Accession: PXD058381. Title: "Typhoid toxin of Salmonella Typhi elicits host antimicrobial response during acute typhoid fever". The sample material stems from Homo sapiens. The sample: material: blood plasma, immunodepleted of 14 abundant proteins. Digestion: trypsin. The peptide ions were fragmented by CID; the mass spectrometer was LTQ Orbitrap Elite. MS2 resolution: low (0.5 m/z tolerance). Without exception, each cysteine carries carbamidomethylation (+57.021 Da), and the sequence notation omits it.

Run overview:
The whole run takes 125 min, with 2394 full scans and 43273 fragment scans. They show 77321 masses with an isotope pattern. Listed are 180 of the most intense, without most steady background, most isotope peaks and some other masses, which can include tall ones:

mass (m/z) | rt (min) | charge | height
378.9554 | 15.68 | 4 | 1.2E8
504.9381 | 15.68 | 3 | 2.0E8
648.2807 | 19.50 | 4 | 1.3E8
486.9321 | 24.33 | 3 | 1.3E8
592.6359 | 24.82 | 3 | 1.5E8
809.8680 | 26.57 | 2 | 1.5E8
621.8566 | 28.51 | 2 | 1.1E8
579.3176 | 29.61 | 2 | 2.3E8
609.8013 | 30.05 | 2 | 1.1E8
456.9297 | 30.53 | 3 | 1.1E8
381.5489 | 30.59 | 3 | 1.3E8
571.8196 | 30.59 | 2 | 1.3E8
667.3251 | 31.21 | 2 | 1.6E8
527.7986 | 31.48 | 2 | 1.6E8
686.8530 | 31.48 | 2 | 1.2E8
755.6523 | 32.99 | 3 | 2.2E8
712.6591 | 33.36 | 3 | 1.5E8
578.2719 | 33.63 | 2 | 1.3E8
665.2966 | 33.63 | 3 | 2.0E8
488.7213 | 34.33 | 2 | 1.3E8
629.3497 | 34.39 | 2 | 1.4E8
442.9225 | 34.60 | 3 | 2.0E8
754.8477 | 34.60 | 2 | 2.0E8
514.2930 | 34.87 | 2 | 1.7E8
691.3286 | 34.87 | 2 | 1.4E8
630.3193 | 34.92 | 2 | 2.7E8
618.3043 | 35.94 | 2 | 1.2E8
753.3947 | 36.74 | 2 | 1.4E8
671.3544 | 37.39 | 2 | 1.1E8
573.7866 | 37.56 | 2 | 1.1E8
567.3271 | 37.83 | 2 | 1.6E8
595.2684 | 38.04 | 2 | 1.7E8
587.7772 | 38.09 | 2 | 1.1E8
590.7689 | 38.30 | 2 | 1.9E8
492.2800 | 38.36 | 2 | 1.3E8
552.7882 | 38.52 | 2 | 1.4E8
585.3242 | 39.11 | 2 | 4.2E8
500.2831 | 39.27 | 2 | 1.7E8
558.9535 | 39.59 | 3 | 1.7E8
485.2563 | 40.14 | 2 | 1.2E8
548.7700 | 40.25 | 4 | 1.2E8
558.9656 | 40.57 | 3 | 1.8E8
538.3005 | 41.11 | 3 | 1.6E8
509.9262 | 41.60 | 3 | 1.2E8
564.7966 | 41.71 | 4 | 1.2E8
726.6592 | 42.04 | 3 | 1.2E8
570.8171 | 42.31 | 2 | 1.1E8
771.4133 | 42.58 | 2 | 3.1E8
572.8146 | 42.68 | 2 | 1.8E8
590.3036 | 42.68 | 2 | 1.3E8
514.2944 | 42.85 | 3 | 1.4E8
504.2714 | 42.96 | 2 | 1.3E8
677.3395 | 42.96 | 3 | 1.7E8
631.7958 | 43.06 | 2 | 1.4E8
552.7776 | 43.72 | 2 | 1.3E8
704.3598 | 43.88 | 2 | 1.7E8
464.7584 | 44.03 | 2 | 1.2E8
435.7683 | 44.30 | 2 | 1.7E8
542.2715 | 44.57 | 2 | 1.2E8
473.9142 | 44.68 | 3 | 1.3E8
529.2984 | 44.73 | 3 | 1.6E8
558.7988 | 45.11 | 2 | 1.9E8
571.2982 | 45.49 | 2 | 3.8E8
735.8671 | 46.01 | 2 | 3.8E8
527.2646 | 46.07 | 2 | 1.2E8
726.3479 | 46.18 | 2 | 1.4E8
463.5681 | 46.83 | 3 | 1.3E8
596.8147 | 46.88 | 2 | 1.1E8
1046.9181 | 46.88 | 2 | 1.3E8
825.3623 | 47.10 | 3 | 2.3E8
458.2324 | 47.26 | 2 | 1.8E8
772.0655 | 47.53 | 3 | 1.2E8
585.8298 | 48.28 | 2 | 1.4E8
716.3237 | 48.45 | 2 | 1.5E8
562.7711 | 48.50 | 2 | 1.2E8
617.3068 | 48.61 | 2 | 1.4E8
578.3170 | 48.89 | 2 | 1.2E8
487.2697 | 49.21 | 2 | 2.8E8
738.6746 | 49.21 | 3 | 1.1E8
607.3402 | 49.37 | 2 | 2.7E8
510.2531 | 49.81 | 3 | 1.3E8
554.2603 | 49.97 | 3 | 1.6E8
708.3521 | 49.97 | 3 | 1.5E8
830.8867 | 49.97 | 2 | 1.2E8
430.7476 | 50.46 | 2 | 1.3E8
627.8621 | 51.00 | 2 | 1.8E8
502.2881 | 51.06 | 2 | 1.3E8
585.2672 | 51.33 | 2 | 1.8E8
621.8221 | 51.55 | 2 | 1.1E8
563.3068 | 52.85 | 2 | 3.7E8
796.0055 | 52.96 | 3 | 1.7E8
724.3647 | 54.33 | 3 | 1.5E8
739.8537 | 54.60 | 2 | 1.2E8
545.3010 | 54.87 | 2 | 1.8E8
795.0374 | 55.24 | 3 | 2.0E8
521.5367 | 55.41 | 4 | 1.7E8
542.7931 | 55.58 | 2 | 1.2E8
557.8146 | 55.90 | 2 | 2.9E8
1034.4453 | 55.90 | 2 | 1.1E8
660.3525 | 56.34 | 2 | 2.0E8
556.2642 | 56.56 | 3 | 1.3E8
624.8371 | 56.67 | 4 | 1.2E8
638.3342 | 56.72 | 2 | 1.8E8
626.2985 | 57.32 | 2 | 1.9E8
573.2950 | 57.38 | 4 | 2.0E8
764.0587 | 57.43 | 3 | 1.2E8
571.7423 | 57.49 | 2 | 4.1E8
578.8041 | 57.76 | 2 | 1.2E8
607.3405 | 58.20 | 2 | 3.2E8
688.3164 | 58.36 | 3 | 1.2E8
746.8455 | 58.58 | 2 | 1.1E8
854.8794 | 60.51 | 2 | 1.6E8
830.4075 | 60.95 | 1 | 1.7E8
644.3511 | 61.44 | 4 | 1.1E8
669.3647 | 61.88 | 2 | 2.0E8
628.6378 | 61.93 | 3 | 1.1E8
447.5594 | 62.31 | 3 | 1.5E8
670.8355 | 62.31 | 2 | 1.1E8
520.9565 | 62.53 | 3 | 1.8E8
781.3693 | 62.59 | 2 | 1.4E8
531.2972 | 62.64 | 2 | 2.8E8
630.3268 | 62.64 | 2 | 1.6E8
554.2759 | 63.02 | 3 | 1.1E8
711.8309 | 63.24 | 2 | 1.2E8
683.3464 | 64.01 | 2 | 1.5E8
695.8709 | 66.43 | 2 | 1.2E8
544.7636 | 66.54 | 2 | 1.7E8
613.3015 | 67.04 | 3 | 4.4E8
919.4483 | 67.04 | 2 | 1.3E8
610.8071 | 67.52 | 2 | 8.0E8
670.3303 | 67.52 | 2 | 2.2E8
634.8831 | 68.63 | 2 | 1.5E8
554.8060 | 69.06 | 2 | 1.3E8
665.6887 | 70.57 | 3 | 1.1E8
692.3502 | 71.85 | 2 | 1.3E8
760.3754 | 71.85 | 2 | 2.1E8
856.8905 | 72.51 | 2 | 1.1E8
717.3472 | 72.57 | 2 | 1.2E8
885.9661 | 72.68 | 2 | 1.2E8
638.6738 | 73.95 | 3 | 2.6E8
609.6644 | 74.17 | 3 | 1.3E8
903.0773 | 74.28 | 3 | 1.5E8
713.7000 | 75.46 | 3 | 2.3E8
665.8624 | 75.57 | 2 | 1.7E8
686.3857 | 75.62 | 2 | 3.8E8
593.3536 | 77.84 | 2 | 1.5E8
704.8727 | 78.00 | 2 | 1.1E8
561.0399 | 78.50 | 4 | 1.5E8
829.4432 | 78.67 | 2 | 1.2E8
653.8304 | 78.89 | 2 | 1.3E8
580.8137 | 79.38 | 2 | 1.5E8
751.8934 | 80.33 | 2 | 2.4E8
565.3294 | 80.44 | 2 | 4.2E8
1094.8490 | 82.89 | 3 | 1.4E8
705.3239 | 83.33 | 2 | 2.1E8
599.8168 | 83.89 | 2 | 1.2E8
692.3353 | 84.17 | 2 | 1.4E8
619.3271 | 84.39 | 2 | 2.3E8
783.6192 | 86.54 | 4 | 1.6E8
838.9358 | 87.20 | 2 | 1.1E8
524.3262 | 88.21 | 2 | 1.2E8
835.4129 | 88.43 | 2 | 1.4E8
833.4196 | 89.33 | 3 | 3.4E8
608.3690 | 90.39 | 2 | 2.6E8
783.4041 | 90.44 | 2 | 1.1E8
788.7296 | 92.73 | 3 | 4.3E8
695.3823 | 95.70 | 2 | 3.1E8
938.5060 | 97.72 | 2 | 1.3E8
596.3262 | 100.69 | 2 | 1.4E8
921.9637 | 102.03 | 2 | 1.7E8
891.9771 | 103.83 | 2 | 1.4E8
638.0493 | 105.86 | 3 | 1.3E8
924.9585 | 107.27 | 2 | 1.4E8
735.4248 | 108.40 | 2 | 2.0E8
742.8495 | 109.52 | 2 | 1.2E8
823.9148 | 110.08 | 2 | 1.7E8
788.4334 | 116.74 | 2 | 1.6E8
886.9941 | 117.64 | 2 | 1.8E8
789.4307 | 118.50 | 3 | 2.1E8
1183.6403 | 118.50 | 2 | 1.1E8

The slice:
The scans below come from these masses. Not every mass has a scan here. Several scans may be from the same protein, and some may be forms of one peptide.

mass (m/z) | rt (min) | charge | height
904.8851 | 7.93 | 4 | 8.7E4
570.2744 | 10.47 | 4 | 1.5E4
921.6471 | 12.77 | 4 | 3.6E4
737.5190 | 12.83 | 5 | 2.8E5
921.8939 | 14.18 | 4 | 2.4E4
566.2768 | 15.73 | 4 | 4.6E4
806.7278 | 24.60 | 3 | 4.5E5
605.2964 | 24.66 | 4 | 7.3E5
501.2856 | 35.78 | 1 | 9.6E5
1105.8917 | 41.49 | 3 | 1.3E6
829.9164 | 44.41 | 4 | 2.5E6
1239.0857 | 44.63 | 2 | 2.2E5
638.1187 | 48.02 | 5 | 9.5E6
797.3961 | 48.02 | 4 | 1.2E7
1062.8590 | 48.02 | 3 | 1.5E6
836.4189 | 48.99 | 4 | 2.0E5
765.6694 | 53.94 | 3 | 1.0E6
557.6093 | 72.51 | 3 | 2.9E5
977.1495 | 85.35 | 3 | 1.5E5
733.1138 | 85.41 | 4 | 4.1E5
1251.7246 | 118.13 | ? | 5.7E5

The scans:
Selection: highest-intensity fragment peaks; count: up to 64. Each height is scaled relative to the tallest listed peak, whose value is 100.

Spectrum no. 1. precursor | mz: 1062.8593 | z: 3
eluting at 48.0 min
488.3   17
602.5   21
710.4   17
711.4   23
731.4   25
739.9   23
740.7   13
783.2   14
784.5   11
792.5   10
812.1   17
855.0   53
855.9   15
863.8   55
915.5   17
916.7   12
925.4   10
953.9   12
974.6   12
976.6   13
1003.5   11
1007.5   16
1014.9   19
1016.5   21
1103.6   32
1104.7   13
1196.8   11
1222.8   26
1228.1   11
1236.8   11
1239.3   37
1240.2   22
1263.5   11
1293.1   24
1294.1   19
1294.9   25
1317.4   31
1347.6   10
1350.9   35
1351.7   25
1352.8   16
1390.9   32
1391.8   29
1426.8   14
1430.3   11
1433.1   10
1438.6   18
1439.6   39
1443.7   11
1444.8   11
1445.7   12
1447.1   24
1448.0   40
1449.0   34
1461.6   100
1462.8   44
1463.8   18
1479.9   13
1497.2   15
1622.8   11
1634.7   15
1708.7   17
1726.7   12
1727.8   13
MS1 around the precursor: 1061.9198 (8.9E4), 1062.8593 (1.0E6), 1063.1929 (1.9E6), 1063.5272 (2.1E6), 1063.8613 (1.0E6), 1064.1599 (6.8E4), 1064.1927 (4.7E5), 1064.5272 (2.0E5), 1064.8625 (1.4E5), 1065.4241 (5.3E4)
What it could be: {"GHVLFRPTVSQQQSCPTCSTSLLNGHFK": 0.99}
Fragment annotation:
488.3 → y4
602.5 → y5
915.5 → y8
1016.5 → y9
1103.6 → y10
1263.5 → y11
1461.6 → y13
1708.7 → y15
855.0 → y15 2+
1239.3 → y22 2+
1317.4 → y23 2+
1390.9 → y24 2+
1497.2 → y26 2+
710.4 → b6
1007.5 → b9
1222.8 → b11
739.9 → b13 2+
863.8 → b15 2+
1236.8 → b22 2+
1293.1 → b23 2+
1347.6 → y12-NH3
1443.7 → y13-H2O
1447.1 → y25 2+ or b26 2+
916.7 → y8 M+1
1104.7 → y10 M+1
1444.8 → y13-H2O M+1
1462.8 → y13 M+1

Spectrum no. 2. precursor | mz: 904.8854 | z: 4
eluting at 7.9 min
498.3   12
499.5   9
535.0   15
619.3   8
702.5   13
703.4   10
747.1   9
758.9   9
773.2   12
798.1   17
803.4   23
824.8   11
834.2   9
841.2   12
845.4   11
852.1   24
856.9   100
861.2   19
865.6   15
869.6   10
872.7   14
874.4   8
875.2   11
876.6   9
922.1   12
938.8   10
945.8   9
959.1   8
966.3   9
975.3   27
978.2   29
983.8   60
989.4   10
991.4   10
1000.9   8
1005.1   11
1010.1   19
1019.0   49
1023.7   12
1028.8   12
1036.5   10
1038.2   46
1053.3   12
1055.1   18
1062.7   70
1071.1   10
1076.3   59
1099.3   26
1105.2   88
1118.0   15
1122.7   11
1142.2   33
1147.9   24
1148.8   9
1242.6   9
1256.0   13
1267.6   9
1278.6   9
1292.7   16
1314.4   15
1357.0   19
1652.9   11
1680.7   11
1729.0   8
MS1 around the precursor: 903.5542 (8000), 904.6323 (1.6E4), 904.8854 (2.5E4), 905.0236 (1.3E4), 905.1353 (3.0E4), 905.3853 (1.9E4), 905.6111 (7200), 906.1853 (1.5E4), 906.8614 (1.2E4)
What it could be: {"SSQSNYGQHGSGSSQSSGYGQHGSSSGQTTGFGQ[Deamidated]HR as its M+1 isotope": 0.90}
Fragment annotation:
498.3 → y4
702.5 → y6
803.4 → y7
865.6 → y17 2+
975.3 → y19 2+
1019.0 → y20 2+
1062.7 → y21 2+
1314.4 → y27 2+
876.6 → y27 3+
983.8 → y30 3+
1038.2 → y31 3+
1076.3 → y32 3+
989.4 → b9
747.1 → b15 2+
1036.5 → b21 2+
1292.7 → b27 2+
1357.0 → b28 2+
991.4 → b31 3+
1652.9 → b34 2+
1010.1 → y20-H2O 2+
834.2 → b8-H2O or b17 2+
1105.2 → b22 2+ or y33 3+
1147.9 → y34 3+ or b35 3+

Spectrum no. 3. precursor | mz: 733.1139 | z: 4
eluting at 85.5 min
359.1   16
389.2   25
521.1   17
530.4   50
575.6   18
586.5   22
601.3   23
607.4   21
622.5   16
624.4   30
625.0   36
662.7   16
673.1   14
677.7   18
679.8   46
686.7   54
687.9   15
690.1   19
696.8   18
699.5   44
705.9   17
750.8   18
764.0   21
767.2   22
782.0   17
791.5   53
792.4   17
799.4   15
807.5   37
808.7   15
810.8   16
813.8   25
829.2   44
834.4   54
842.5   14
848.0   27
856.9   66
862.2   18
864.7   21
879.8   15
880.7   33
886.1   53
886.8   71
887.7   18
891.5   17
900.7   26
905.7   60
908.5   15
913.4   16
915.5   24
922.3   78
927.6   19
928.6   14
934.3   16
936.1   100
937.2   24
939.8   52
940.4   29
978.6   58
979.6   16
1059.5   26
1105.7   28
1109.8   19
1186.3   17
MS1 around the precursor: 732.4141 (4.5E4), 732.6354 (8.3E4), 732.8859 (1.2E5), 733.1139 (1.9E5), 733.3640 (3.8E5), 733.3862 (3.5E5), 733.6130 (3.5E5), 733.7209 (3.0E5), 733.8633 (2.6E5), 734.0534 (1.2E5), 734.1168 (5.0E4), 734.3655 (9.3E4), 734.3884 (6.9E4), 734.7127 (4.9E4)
What it could be: {"ICDLLVANNHFAHFFAPQNLTNMNK": 0.99}
Fragment annotation:
607.4 → y5
834.4 → y7
1059.5 → y9
530.4 → y9 2+
848.0 → y22 3+
939.8 → y24 3+
389.2 → b3
900.7 → b15 2+
936.1 → b16 2+
624.4 → b16 3+
699.5 → b18 3+
1105.7 → b19 2+

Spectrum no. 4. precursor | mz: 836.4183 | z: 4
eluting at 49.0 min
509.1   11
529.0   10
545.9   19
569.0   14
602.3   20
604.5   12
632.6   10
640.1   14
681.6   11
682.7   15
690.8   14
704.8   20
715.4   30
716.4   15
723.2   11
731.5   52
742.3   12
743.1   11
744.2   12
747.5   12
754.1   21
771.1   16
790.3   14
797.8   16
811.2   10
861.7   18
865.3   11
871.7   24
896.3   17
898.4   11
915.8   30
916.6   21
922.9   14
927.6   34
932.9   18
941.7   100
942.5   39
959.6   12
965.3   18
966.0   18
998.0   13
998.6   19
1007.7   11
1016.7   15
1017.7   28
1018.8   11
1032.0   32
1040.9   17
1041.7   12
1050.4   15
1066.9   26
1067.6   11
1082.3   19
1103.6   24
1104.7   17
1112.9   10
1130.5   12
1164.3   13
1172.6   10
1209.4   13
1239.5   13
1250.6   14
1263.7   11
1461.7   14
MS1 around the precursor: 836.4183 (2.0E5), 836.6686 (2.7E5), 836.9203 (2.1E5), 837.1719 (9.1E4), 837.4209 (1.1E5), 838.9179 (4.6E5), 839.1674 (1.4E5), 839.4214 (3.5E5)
Relative to scan 1, the neutral mass is about 156.09 Da heavier. Recurring here: scan 1's y5, y9, y10, y11, y13 and y22 2+. Moved by the same mass, divided by the ion's charge: scan 1's b15 2+ to 941.7 (b16 2+ here).
What it could be: {"[Formyl]-KGHVLFRPTVSQQQSCPTCSTSLLNGHFK": 0.65, "KGHVLFRPTVS[Formyl]QQQSCPTCSTSLLNGHFK": 0.05}
Positional isomers that this scan does not fully resolve.
Fragment annotation, assuming the first:
602.3 → y5
715.4 → y6
1016.7 → y9
1103.6 → y10
1263.7 → y11
632.6 → y11 2+
1461.7 → y13
731.5 → y13 2+
1239.5 → y22 2+
927.6 → y24 3+
1250.6 → b11
754.1 → b13 2+
861.7 → b15 2+
941.7 → b16 2+
1040.9 → b18 2+
1164.3 → b20 2+
998.6 → y9-H2O or y26 3+
1032.0 → b18-H2O 2+ or b18-NH3 2+
716.4 → y6 M+1
1104.7 → y10 M+1

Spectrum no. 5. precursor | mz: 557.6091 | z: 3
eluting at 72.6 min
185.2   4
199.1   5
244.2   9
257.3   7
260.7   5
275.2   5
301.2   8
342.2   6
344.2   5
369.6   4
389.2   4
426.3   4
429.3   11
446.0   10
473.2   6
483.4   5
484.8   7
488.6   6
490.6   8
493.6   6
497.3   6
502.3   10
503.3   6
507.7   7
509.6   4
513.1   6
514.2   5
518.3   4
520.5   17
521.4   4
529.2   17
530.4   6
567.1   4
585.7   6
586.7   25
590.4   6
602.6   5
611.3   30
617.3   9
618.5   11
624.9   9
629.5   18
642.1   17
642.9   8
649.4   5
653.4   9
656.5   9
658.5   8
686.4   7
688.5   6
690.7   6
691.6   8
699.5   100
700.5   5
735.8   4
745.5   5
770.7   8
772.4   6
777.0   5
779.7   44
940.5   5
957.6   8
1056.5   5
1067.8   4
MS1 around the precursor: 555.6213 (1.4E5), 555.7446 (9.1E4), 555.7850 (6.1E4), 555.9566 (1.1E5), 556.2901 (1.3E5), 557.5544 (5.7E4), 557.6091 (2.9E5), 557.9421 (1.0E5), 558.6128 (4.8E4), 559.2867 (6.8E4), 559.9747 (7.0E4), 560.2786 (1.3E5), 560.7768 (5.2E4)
What it could be: {"ICDLLVANNHFAHF": 0.99}
Fragment annotation:
658.5 → y5
772.4 → y6
957.6 → y8
1056.5 → y9
529.2 → y9 2+
585.7 → y10 2+
642.1 → y11 2+
699.5 → y12 2+
779.7 → y13 2+
389.2 → b3
502.3 → b4
770.7 → y13-H2O 2+

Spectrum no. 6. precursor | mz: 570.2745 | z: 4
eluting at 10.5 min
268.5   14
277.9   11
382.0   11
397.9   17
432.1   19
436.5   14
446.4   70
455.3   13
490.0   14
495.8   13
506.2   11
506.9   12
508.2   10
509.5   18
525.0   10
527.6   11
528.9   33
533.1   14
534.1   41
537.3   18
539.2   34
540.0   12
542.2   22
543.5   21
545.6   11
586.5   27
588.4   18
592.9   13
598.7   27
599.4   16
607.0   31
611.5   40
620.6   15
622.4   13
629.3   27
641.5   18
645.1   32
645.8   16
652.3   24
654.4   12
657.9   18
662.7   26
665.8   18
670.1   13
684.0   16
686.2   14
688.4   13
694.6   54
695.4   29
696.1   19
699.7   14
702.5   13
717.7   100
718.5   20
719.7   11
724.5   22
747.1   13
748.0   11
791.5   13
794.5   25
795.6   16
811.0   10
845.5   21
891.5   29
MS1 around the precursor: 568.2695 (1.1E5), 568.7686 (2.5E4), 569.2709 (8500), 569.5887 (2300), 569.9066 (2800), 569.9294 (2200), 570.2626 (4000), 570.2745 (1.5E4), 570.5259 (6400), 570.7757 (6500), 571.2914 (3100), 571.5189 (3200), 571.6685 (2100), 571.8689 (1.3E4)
What it could be: {"RPMGQM[Oxidation]KPDDSKPPVYGACK": 0.45, "RPM[Oxidation]GQMKPDDSKPPVYGACK": 0.45}
Positional isomers that this scan does not fully resolve.
Fragment annotation, assuming the first:
794.5 → y7
891.5 → y8
611.5 → y11 2+
717.7 → y13 2+
845.5 → b7
694.6 → b12 2+
791.5 → b14 2+
446.4 → y12 3+ or y8 2+
795.6 → y7 M+1

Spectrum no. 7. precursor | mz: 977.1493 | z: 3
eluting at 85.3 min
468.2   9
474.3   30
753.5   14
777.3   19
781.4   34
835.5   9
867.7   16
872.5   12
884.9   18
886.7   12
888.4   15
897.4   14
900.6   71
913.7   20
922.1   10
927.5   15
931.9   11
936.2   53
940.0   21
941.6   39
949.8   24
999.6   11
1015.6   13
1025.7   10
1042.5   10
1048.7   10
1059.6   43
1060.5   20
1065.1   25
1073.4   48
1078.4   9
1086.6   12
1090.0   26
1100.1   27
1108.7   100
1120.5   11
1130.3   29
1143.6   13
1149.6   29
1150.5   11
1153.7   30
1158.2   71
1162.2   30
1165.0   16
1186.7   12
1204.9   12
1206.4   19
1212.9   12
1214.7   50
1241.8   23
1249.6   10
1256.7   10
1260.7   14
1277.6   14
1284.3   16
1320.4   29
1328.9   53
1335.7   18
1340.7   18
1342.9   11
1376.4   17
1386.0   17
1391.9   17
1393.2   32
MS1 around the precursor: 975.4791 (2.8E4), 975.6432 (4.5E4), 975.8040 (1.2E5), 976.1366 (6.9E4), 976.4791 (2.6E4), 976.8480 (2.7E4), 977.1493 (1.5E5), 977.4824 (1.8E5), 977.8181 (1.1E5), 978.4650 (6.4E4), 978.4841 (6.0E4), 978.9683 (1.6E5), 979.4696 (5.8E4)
The same neutral mass as scan 3, at another charge and at about the same time. Recurring here: scan 3's b15 2+, b16 2+ and y9.
What it could be: {"ICDLLVANNHFAHFFAPQNLTNMNK": 0.99}
Fragment annotation:
1059.6 → y9
1277.6 → y11
781.4 → y13 2+
1073.4 → y18 2+
1108.7 → y19 2+
1158.2 → y20 2+
1214.7 → y21 2+
1328.9 → y23 2+
753.5 → b13 2+
900.6 → b15 2+
936.2 → b16 2+
1048.7 → b18 2+
1162.2 → b20 2+
1212.9 → b21 2+
1042.5 → y9-NH3
1260.7 → b22-H2O 2+ or y11-NH3
1060.5 → y9 M+1

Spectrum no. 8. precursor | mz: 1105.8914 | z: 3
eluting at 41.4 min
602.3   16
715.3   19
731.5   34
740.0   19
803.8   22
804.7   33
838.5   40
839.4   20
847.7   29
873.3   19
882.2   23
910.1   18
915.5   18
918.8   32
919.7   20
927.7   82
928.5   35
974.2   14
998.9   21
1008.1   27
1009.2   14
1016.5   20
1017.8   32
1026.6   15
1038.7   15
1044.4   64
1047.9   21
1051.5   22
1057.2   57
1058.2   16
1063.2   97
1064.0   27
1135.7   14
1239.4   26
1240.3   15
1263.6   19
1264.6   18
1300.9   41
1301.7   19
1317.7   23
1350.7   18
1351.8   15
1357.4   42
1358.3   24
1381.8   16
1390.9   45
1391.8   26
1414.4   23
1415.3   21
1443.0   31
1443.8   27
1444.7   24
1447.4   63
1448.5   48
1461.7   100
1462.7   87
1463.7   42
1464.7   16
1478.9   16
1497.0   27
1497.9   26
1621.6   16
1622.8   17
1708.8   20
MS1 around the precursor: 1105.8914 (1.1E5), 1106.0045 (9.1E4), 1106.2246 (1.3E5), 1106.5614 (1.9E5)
What it could be: {"KGHVLFRPTVSQQQSCPTCSTSLLNGHFK as its M+1 isotope": 0.90}
Fragment annotation:
602.3 → y5
715.3 → y6
915.5 → y8
1016.5 → y9
1263.6 → y11
1461.7 → y13
731.5 → y13 2+
1621.6 → y14
1708.8 → y15
1239.4 → y22 2+
1390.9 → y24 2+
1447.4 → y25 2+
1497.0 → y26 2+
1063.2 → y28 3+
838.5 → b7
1135.7 → b10
1350.7 → b12
1478.9 → b13
740.0 → b13 2+
803.8 → b14 2+
847.7 → b15 2+
1026.6 → b18 2+
1300.9 → b23 2+
1357.4 → b24 2+
1414.4 → b25 2+
1443.0 → b26 2+
1008.1 → b27 3+
1443.8 → y13-H2O
910.1 → y16-H2O 2+
1381.8 → y24-H2O 2+
927.7 → b16 2+ or y24 3+
839.4 → b7 M+1
1264.6 → y11 M+1
1351.8 → b12 M+1
1444.7 → y13-H2O M+1
1462.7 → y13 M+1
1622.8 → y14 M+1

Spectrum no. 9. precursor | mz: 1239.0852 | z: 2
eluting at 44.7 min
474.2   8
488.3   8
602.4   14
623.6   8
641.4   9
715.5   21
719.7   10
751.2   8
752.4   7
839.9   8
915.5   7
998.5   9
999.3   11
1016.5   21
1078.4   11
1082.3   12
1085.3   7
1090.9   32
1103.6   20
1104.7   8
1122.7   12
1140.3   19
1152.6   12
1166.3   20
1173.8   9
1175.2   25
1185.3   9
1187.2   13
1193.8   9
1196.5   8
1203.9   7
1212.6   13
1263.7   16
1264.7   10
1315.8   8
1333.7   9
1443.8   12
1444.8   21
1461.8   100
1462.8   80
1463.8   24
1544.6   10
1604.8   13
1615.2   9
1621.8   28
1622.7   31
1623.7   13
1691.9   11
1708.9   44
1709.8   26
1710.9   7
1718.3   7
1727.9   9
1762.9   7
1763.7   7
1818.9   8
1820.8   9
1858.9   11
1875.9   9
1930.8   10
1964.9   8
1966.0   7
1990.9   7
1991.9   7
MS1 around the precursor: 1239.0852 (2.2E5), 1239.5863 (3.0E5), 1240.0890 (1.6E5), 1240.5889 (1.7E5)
Against scan 1, this peptide measures about 709.40 Da lighter. The peaks in common include scan 1's y4, y5, y8, y10, y11, y13 and y15.
What it could be: {"PTVSQQQSCPTCSTSLLNGHFK": 0.99}
Fragment annotation:
488.3 → y4
602.4 → y5
715.5 → y6
915.5 → y8
1103.6 → y10
1263.7 → y11
1461.8 → y13
1621.8 → y14
1708.9 → y15
1964.9 → y17
1090.9 → y19 2+
1140.3 → y20 2+
641.4 → b6
1762.9 → b16
1875.9 → b17
1166.3 → b21 2+
1443.8 → y13-H2O
1604.8 → y14-NH3
1691.9 → y15-NH3
1818.9 → y16-H2O
998.5 → b9-H2O
1196.5 → b11-H2O
1858.9 → b17-NH3
1016.5 → b9 or y9
1444.8 → y13-NH3 or b13-NH3
1104.7 → y10 M+1
1264.7 → y11 M+1
1462.8 → y13 M+1
1622.7 → y14 M+1
1709.8 → y15 M+1
1763.7 → b16 M+1
1966.0 → y17 M+1

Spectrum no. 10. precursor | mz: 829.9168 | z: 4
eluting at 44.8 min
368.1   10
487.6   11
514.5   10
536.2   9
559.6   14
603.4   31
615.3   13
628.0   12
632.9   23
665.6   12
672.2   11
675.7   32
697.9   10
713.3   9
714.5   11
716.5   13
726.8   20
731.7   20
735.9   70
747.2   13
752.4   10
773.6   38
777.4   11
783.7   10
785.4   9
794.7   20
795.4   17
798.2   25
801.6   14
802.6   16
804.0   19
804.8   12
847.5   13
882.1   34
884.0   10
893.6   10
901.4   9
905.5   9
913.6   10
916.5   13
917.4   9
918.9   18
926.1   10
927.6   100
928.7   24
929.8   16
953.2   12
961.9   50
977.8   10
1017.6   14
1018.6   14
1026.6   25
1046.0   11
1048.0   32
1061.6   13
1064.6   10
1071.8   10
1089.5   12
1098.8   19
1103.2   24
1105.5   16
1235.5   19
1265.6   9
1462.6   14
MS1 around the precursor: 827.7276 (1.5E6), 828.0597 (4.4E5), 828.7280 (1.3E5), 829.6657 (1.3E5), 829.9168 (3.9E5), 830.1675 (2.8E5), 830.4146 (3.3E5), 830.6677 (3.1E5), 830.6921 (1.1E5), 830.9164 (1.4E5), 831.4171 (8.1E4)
What it could be: {"KGHVLFRPTVSQQQSCPTCSTSLLN[Deamidated]GHFK as its M+1 isotope": 0.70}
Fragment annotation:
603.4 → y5
716.5 → y6
916.5 → y8
632.9 → y11 2+
1462.6 → y13
1048.0 → y18 2+
675.7 → b12 2+
804.0 → b14 2+
847.5 → b15 2+
927.6 → b16 2+
1026.6 → b18 2+
1017.6 → y9 or b18-H2O 2+
917.4 → y8 M+1

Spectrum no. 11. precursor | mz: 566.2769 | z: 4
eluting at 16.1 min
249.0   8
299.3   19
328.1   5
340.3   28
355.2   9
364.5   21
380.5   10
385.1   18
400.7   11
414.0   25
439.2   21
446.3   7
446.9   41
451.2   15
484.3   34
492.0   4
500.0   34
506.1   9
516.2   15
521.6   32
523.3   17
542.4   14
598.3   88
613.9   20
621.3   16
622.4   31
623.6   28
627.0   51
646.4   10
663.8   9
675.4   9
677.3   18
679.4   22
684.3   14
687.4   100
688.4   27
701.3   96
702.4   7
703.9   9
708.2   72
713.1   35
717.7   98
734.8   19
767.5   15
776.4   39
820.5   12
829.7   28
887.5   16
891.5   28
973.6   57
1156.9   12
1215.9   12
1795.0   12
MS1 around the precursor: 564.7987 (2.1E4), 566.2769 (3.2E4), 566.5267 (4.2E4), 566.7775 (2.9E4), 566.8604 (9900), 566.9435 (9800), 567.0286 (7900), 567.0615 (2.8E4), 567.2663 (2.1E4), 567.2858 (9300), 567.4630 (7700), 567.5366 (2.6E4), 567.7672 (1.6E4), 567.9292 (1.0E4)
What it could be: {"RPMGQMKPDDSKPPVYGACK": 0.99}
Fragment annotation:
598.3 → y5
891.5 → y8
717.7 → y13 2+
627.0 → y17 3+
385.1 → b3
701.3 → b6
829.7 → b7
622.4 → b11 2+
734.8 → b13 2+
679.4 → y6-H2O
776.4 → y7-H2O
684.3 → b6-NH3
677.3 → b12-H2O 2+
542.4 → a5
521.6 → y14 3+ or b9 2+
702.4 → b6 M+1

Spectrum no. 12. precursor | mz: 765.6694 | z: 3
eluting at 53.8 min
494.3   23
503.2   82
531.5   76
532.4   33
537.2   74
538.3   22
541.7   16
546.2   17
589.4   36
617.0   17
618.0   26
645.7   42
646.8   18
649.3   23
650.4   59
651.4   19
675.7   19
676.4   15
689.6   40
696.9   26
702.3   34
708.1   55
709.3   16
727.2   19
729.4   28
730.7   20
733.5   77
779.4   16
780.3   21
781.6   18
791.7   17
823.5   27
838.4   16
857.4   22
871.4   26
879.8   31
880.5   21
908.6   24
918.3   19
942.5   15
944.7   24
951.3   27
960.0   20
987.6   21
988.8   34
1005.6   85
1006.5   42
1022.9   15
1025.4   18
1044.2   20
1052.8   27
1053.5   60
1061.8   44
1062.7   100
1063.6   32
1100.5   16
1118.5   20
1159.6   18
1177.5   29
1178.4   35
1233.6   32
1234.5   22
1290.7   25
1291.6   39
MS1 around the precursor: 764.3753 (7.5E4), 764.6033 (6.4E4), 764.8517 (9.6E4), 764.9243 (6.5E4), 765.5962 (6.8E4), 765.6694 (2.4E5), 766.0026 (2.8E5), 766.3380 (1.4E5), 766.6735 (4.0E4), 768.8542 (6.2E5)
What it could be: no confident match

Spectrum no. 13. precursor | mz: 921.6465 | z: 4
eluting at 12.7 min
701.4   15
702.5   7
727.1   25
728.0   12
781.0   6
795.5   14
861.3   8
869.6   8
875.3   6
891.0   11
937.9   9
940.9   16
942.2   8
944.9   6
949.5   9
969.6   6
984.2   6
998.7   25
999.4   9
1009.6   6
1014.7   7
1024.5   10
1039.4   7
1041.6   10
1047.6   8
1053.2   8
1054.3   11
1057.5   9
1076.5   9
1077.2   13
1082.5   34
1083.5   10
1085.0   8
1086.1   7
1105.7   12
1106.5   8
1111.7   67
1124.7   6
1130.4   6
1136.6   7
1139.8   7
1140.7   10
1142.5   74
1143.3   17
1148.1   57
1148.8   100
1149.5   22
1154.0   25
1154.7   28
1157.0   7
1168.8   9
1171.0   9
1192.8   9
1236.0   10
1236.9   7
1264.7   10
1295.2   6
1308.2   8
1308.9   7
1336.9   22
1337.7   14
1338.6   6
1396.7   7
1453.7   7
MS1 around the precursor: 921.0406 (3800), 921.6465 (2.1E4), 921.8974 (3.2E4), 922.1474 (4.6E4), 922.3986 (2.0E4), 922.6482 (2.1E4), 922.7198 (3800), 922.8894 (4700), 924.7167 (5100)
What it could be: {"SHQSSYGQHGSGSSQSSGYGQHGSSSGQTFGFGQHR": 0.99}
Fragment annotation:
701.4 → y6
949.5 → y8
727.1 → y14 2+
969.6 → y18 2+
1041.6 → y20 2+
1085.0 → y21 2+
1148.8 → y22 2+
1192.8 → y23 2+
1236.0 → y24 2+
1264.7 → y25 2+
1308.2 → y26 2+
1336.9 → y27 2+
1154.0 → y34 3+
875.3 → b8
984.2 → b20 2+
795.5 → y15 2+ or y23 3+
1082.5 → y32 3+ or b33 3+
702.5 → y6 M+1

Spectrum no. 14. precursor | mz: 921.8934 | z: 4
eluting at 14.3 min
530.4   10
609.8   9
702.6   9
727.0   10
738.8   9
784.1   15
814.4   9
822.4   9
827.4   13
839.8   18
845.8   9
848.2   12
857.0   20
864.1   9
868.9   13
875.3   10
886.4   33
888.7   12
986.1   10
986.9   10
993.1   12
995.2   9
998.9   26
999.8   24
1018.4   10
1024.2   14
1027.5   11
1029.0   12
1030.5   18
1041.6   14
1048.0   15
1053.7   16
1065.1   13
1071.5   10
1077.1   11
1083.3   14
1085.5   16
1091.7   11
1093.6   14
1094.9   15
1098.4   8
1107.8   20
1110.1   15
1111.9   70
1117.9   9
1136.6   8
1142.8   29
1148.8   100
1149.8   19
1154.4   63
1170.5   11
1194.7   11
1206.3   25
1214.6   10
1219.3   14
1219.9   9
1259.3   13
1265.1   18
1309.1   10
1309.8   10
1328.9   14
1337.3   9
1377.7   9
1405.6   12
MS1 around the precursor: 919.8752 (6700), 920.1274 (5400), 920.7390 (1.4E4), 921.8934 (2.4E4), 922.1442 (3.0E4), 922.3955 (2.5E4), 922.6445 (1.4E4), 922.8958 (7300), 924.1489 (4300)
What it could be: {"SHQSSYGQHGSGSSQSSGYGQHGSSSGQTFGFGQ[Deamidated]HR": 0.25, "SHQSSYGQHGSGSSQSSGYGQHGSSSGQ[Deamidated]TFGFGQHR": 0.25, "SHQSSYGQHGSGSSQSSGYGQ[Deamidated]HGSSSGQTFGFGQHR": 0.20, "SHQSSYGQHGSGSSQ[Deamidated]SSGYGQHGSSSGQTFGFGQHR": 0.05}
Positional isomers that this scan does not fully resolve.
Fragment annotation, assuming the first:
1309.8 → y12
1085.5 → y21 2+
1265.1 → y25 2+
1337.3 → y27 2+
1405.6 → y28 2+
1111.9 → y33 3+
1154.4 → y34 3+
875.3 → b8
1048.0 → b21 2+

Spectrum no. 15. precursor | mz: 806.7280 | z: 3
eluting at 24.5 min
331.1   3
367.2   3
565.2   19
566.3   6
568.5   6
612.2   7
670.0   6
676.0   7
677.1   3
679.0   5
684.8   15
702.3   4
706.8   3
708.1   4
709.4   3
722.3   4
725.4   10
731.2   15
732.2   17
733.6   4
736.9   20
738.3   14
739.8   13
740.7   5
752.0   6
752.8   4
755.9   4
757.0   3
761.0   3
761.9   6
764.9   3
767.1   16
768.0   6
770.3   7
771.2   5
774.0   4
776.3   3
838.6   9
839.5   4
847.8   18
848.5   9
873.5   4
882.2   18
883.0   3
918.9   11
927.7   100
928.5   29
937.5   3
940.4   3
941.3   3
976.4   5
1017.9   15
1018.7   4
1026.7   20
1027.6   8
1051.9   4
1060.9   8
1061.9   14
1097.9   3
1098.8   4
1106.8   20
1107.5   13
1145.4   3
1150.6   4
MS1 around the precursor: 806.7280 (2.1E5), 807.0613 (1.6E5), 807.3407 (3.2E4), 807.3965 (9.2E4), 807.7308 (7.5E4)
What it could be: {"KGHVLFRPTVSQQQSCPTCST": 0.99}
Fragment annotation:
367.2 → y3
565.2 → y5
725.4 → y6
940.4 → y8
838.6 → b7
568.5 → b10 2+
676.0 → b12 2+
739.8 → b13 2+
847.8 → b15 2+
927.7 → b16 2+
1026.7 → b18 2+
684.8 → b18 3+
1106.8 → b19 2+
738.3 → b19 3+
767.1 → b20 3+
731.2 → b13-H2O 2+
566.3 → y5 M+1
839.5 → b7 M+1

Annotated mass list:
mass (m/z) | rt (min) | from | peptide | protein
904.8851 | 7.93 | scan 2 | SSQSNYGQHGSGSSQSSGYGQHGSSSGQTTGFGQ[Deamidated]HR as its M+1 isotope | FLG2, a contaminant
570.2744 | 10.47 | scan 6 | RPMGQM[Oxidation]KPDDSKPPVYGACK (site uncertain) | FAH
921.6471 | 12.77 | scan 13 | SHQSSYGQHGSGSSQSSGYGQHGSSSGQTFGFGQHR | FLG2, a contaminant
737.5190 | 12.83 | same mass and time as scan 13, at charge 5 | SHQSSYGQHGSGSSQSSGYGQHGSSSGQTFGFGQHR | FLG2, a contaminant
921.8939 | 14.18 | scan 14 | SHQSSYGQHGSGSSQSSGYGQHGSSSGQTFGFGQ[Deamidated]HR (only a guess) | FLG2, a contaminant, if the peptide is right
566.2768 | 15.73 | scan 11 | RPMGQMKPDDSKPPVYGACK | FAH
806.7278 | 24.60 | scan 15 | KGHVLFRPTVSQQQSCPTCST | ITIH1
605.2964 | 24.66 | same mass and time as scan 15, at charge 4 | KGHVLFRPTVSQQQSCPTCST | ITIH1
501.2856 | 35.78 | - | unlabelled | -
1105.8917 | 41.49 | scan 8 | KGHVLFRPTVSQQQSCPTCSTSLLNGHFK as its M+1 isotope | ITIH1
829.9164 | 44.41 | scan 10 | KGHVLFRPTVSQQQSCPTCSTSLLN[Deamidated]GHFK as its M+1 isotope (uncertain) | ITIH1, if the peptide is right
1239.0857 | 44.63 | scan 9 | PTVSQQQSCPTCSTSLLNGHFK | ITIH1
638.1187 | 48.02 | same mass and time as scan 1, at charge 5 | GHVLFRPTVSQQQSCPTCSTSLLNGHFK | ITIH1
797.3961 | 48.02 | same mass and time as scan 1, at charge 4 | GHVLFRPTVSQQQSCPTCSTSLLNGHFK | ITIH1
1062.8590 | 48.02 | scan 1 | GHVLFRPTVSQQQSCPTCSTSLLNGHFK | ITIH1
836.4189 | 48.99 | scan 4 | [Formyl]-KGHVLFRPTVSQQQSCPTCSTSLLNGHFK (uncertain) | ITIH1, if the peptide is right
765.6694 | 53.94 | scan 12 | unlabelled | -
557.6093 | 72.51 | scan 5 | ICDLLVANNHFAHF | ITIH1
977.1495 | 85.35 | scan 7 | ICDLLVANNHFAHFFAPQNLTNMNK | ITIH1
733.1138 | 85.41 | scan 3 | ICDLLVANNHFAHFFAPQNLTNMNK | ITIH1
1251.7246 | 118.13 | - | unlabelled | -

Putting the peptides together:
- Scans 1, 3, 5, 7, 8, 9 and 15: 6 peptides of Inter-alpha-trypsin inhibitor heavy chain H1 (ITIH1, P19827). These scans cover residues 229-257 and 267-291 of its 911 residues. Scans 4 and 10 may belong here too.
- Scans 2 and 13: 2 peptides of Filaggrin-2 (FLG2, Q5D862), a common contaminant. These scans cover residues 917-952 and 994-1029 of its 2391 residues. Scan 14 may belong here too.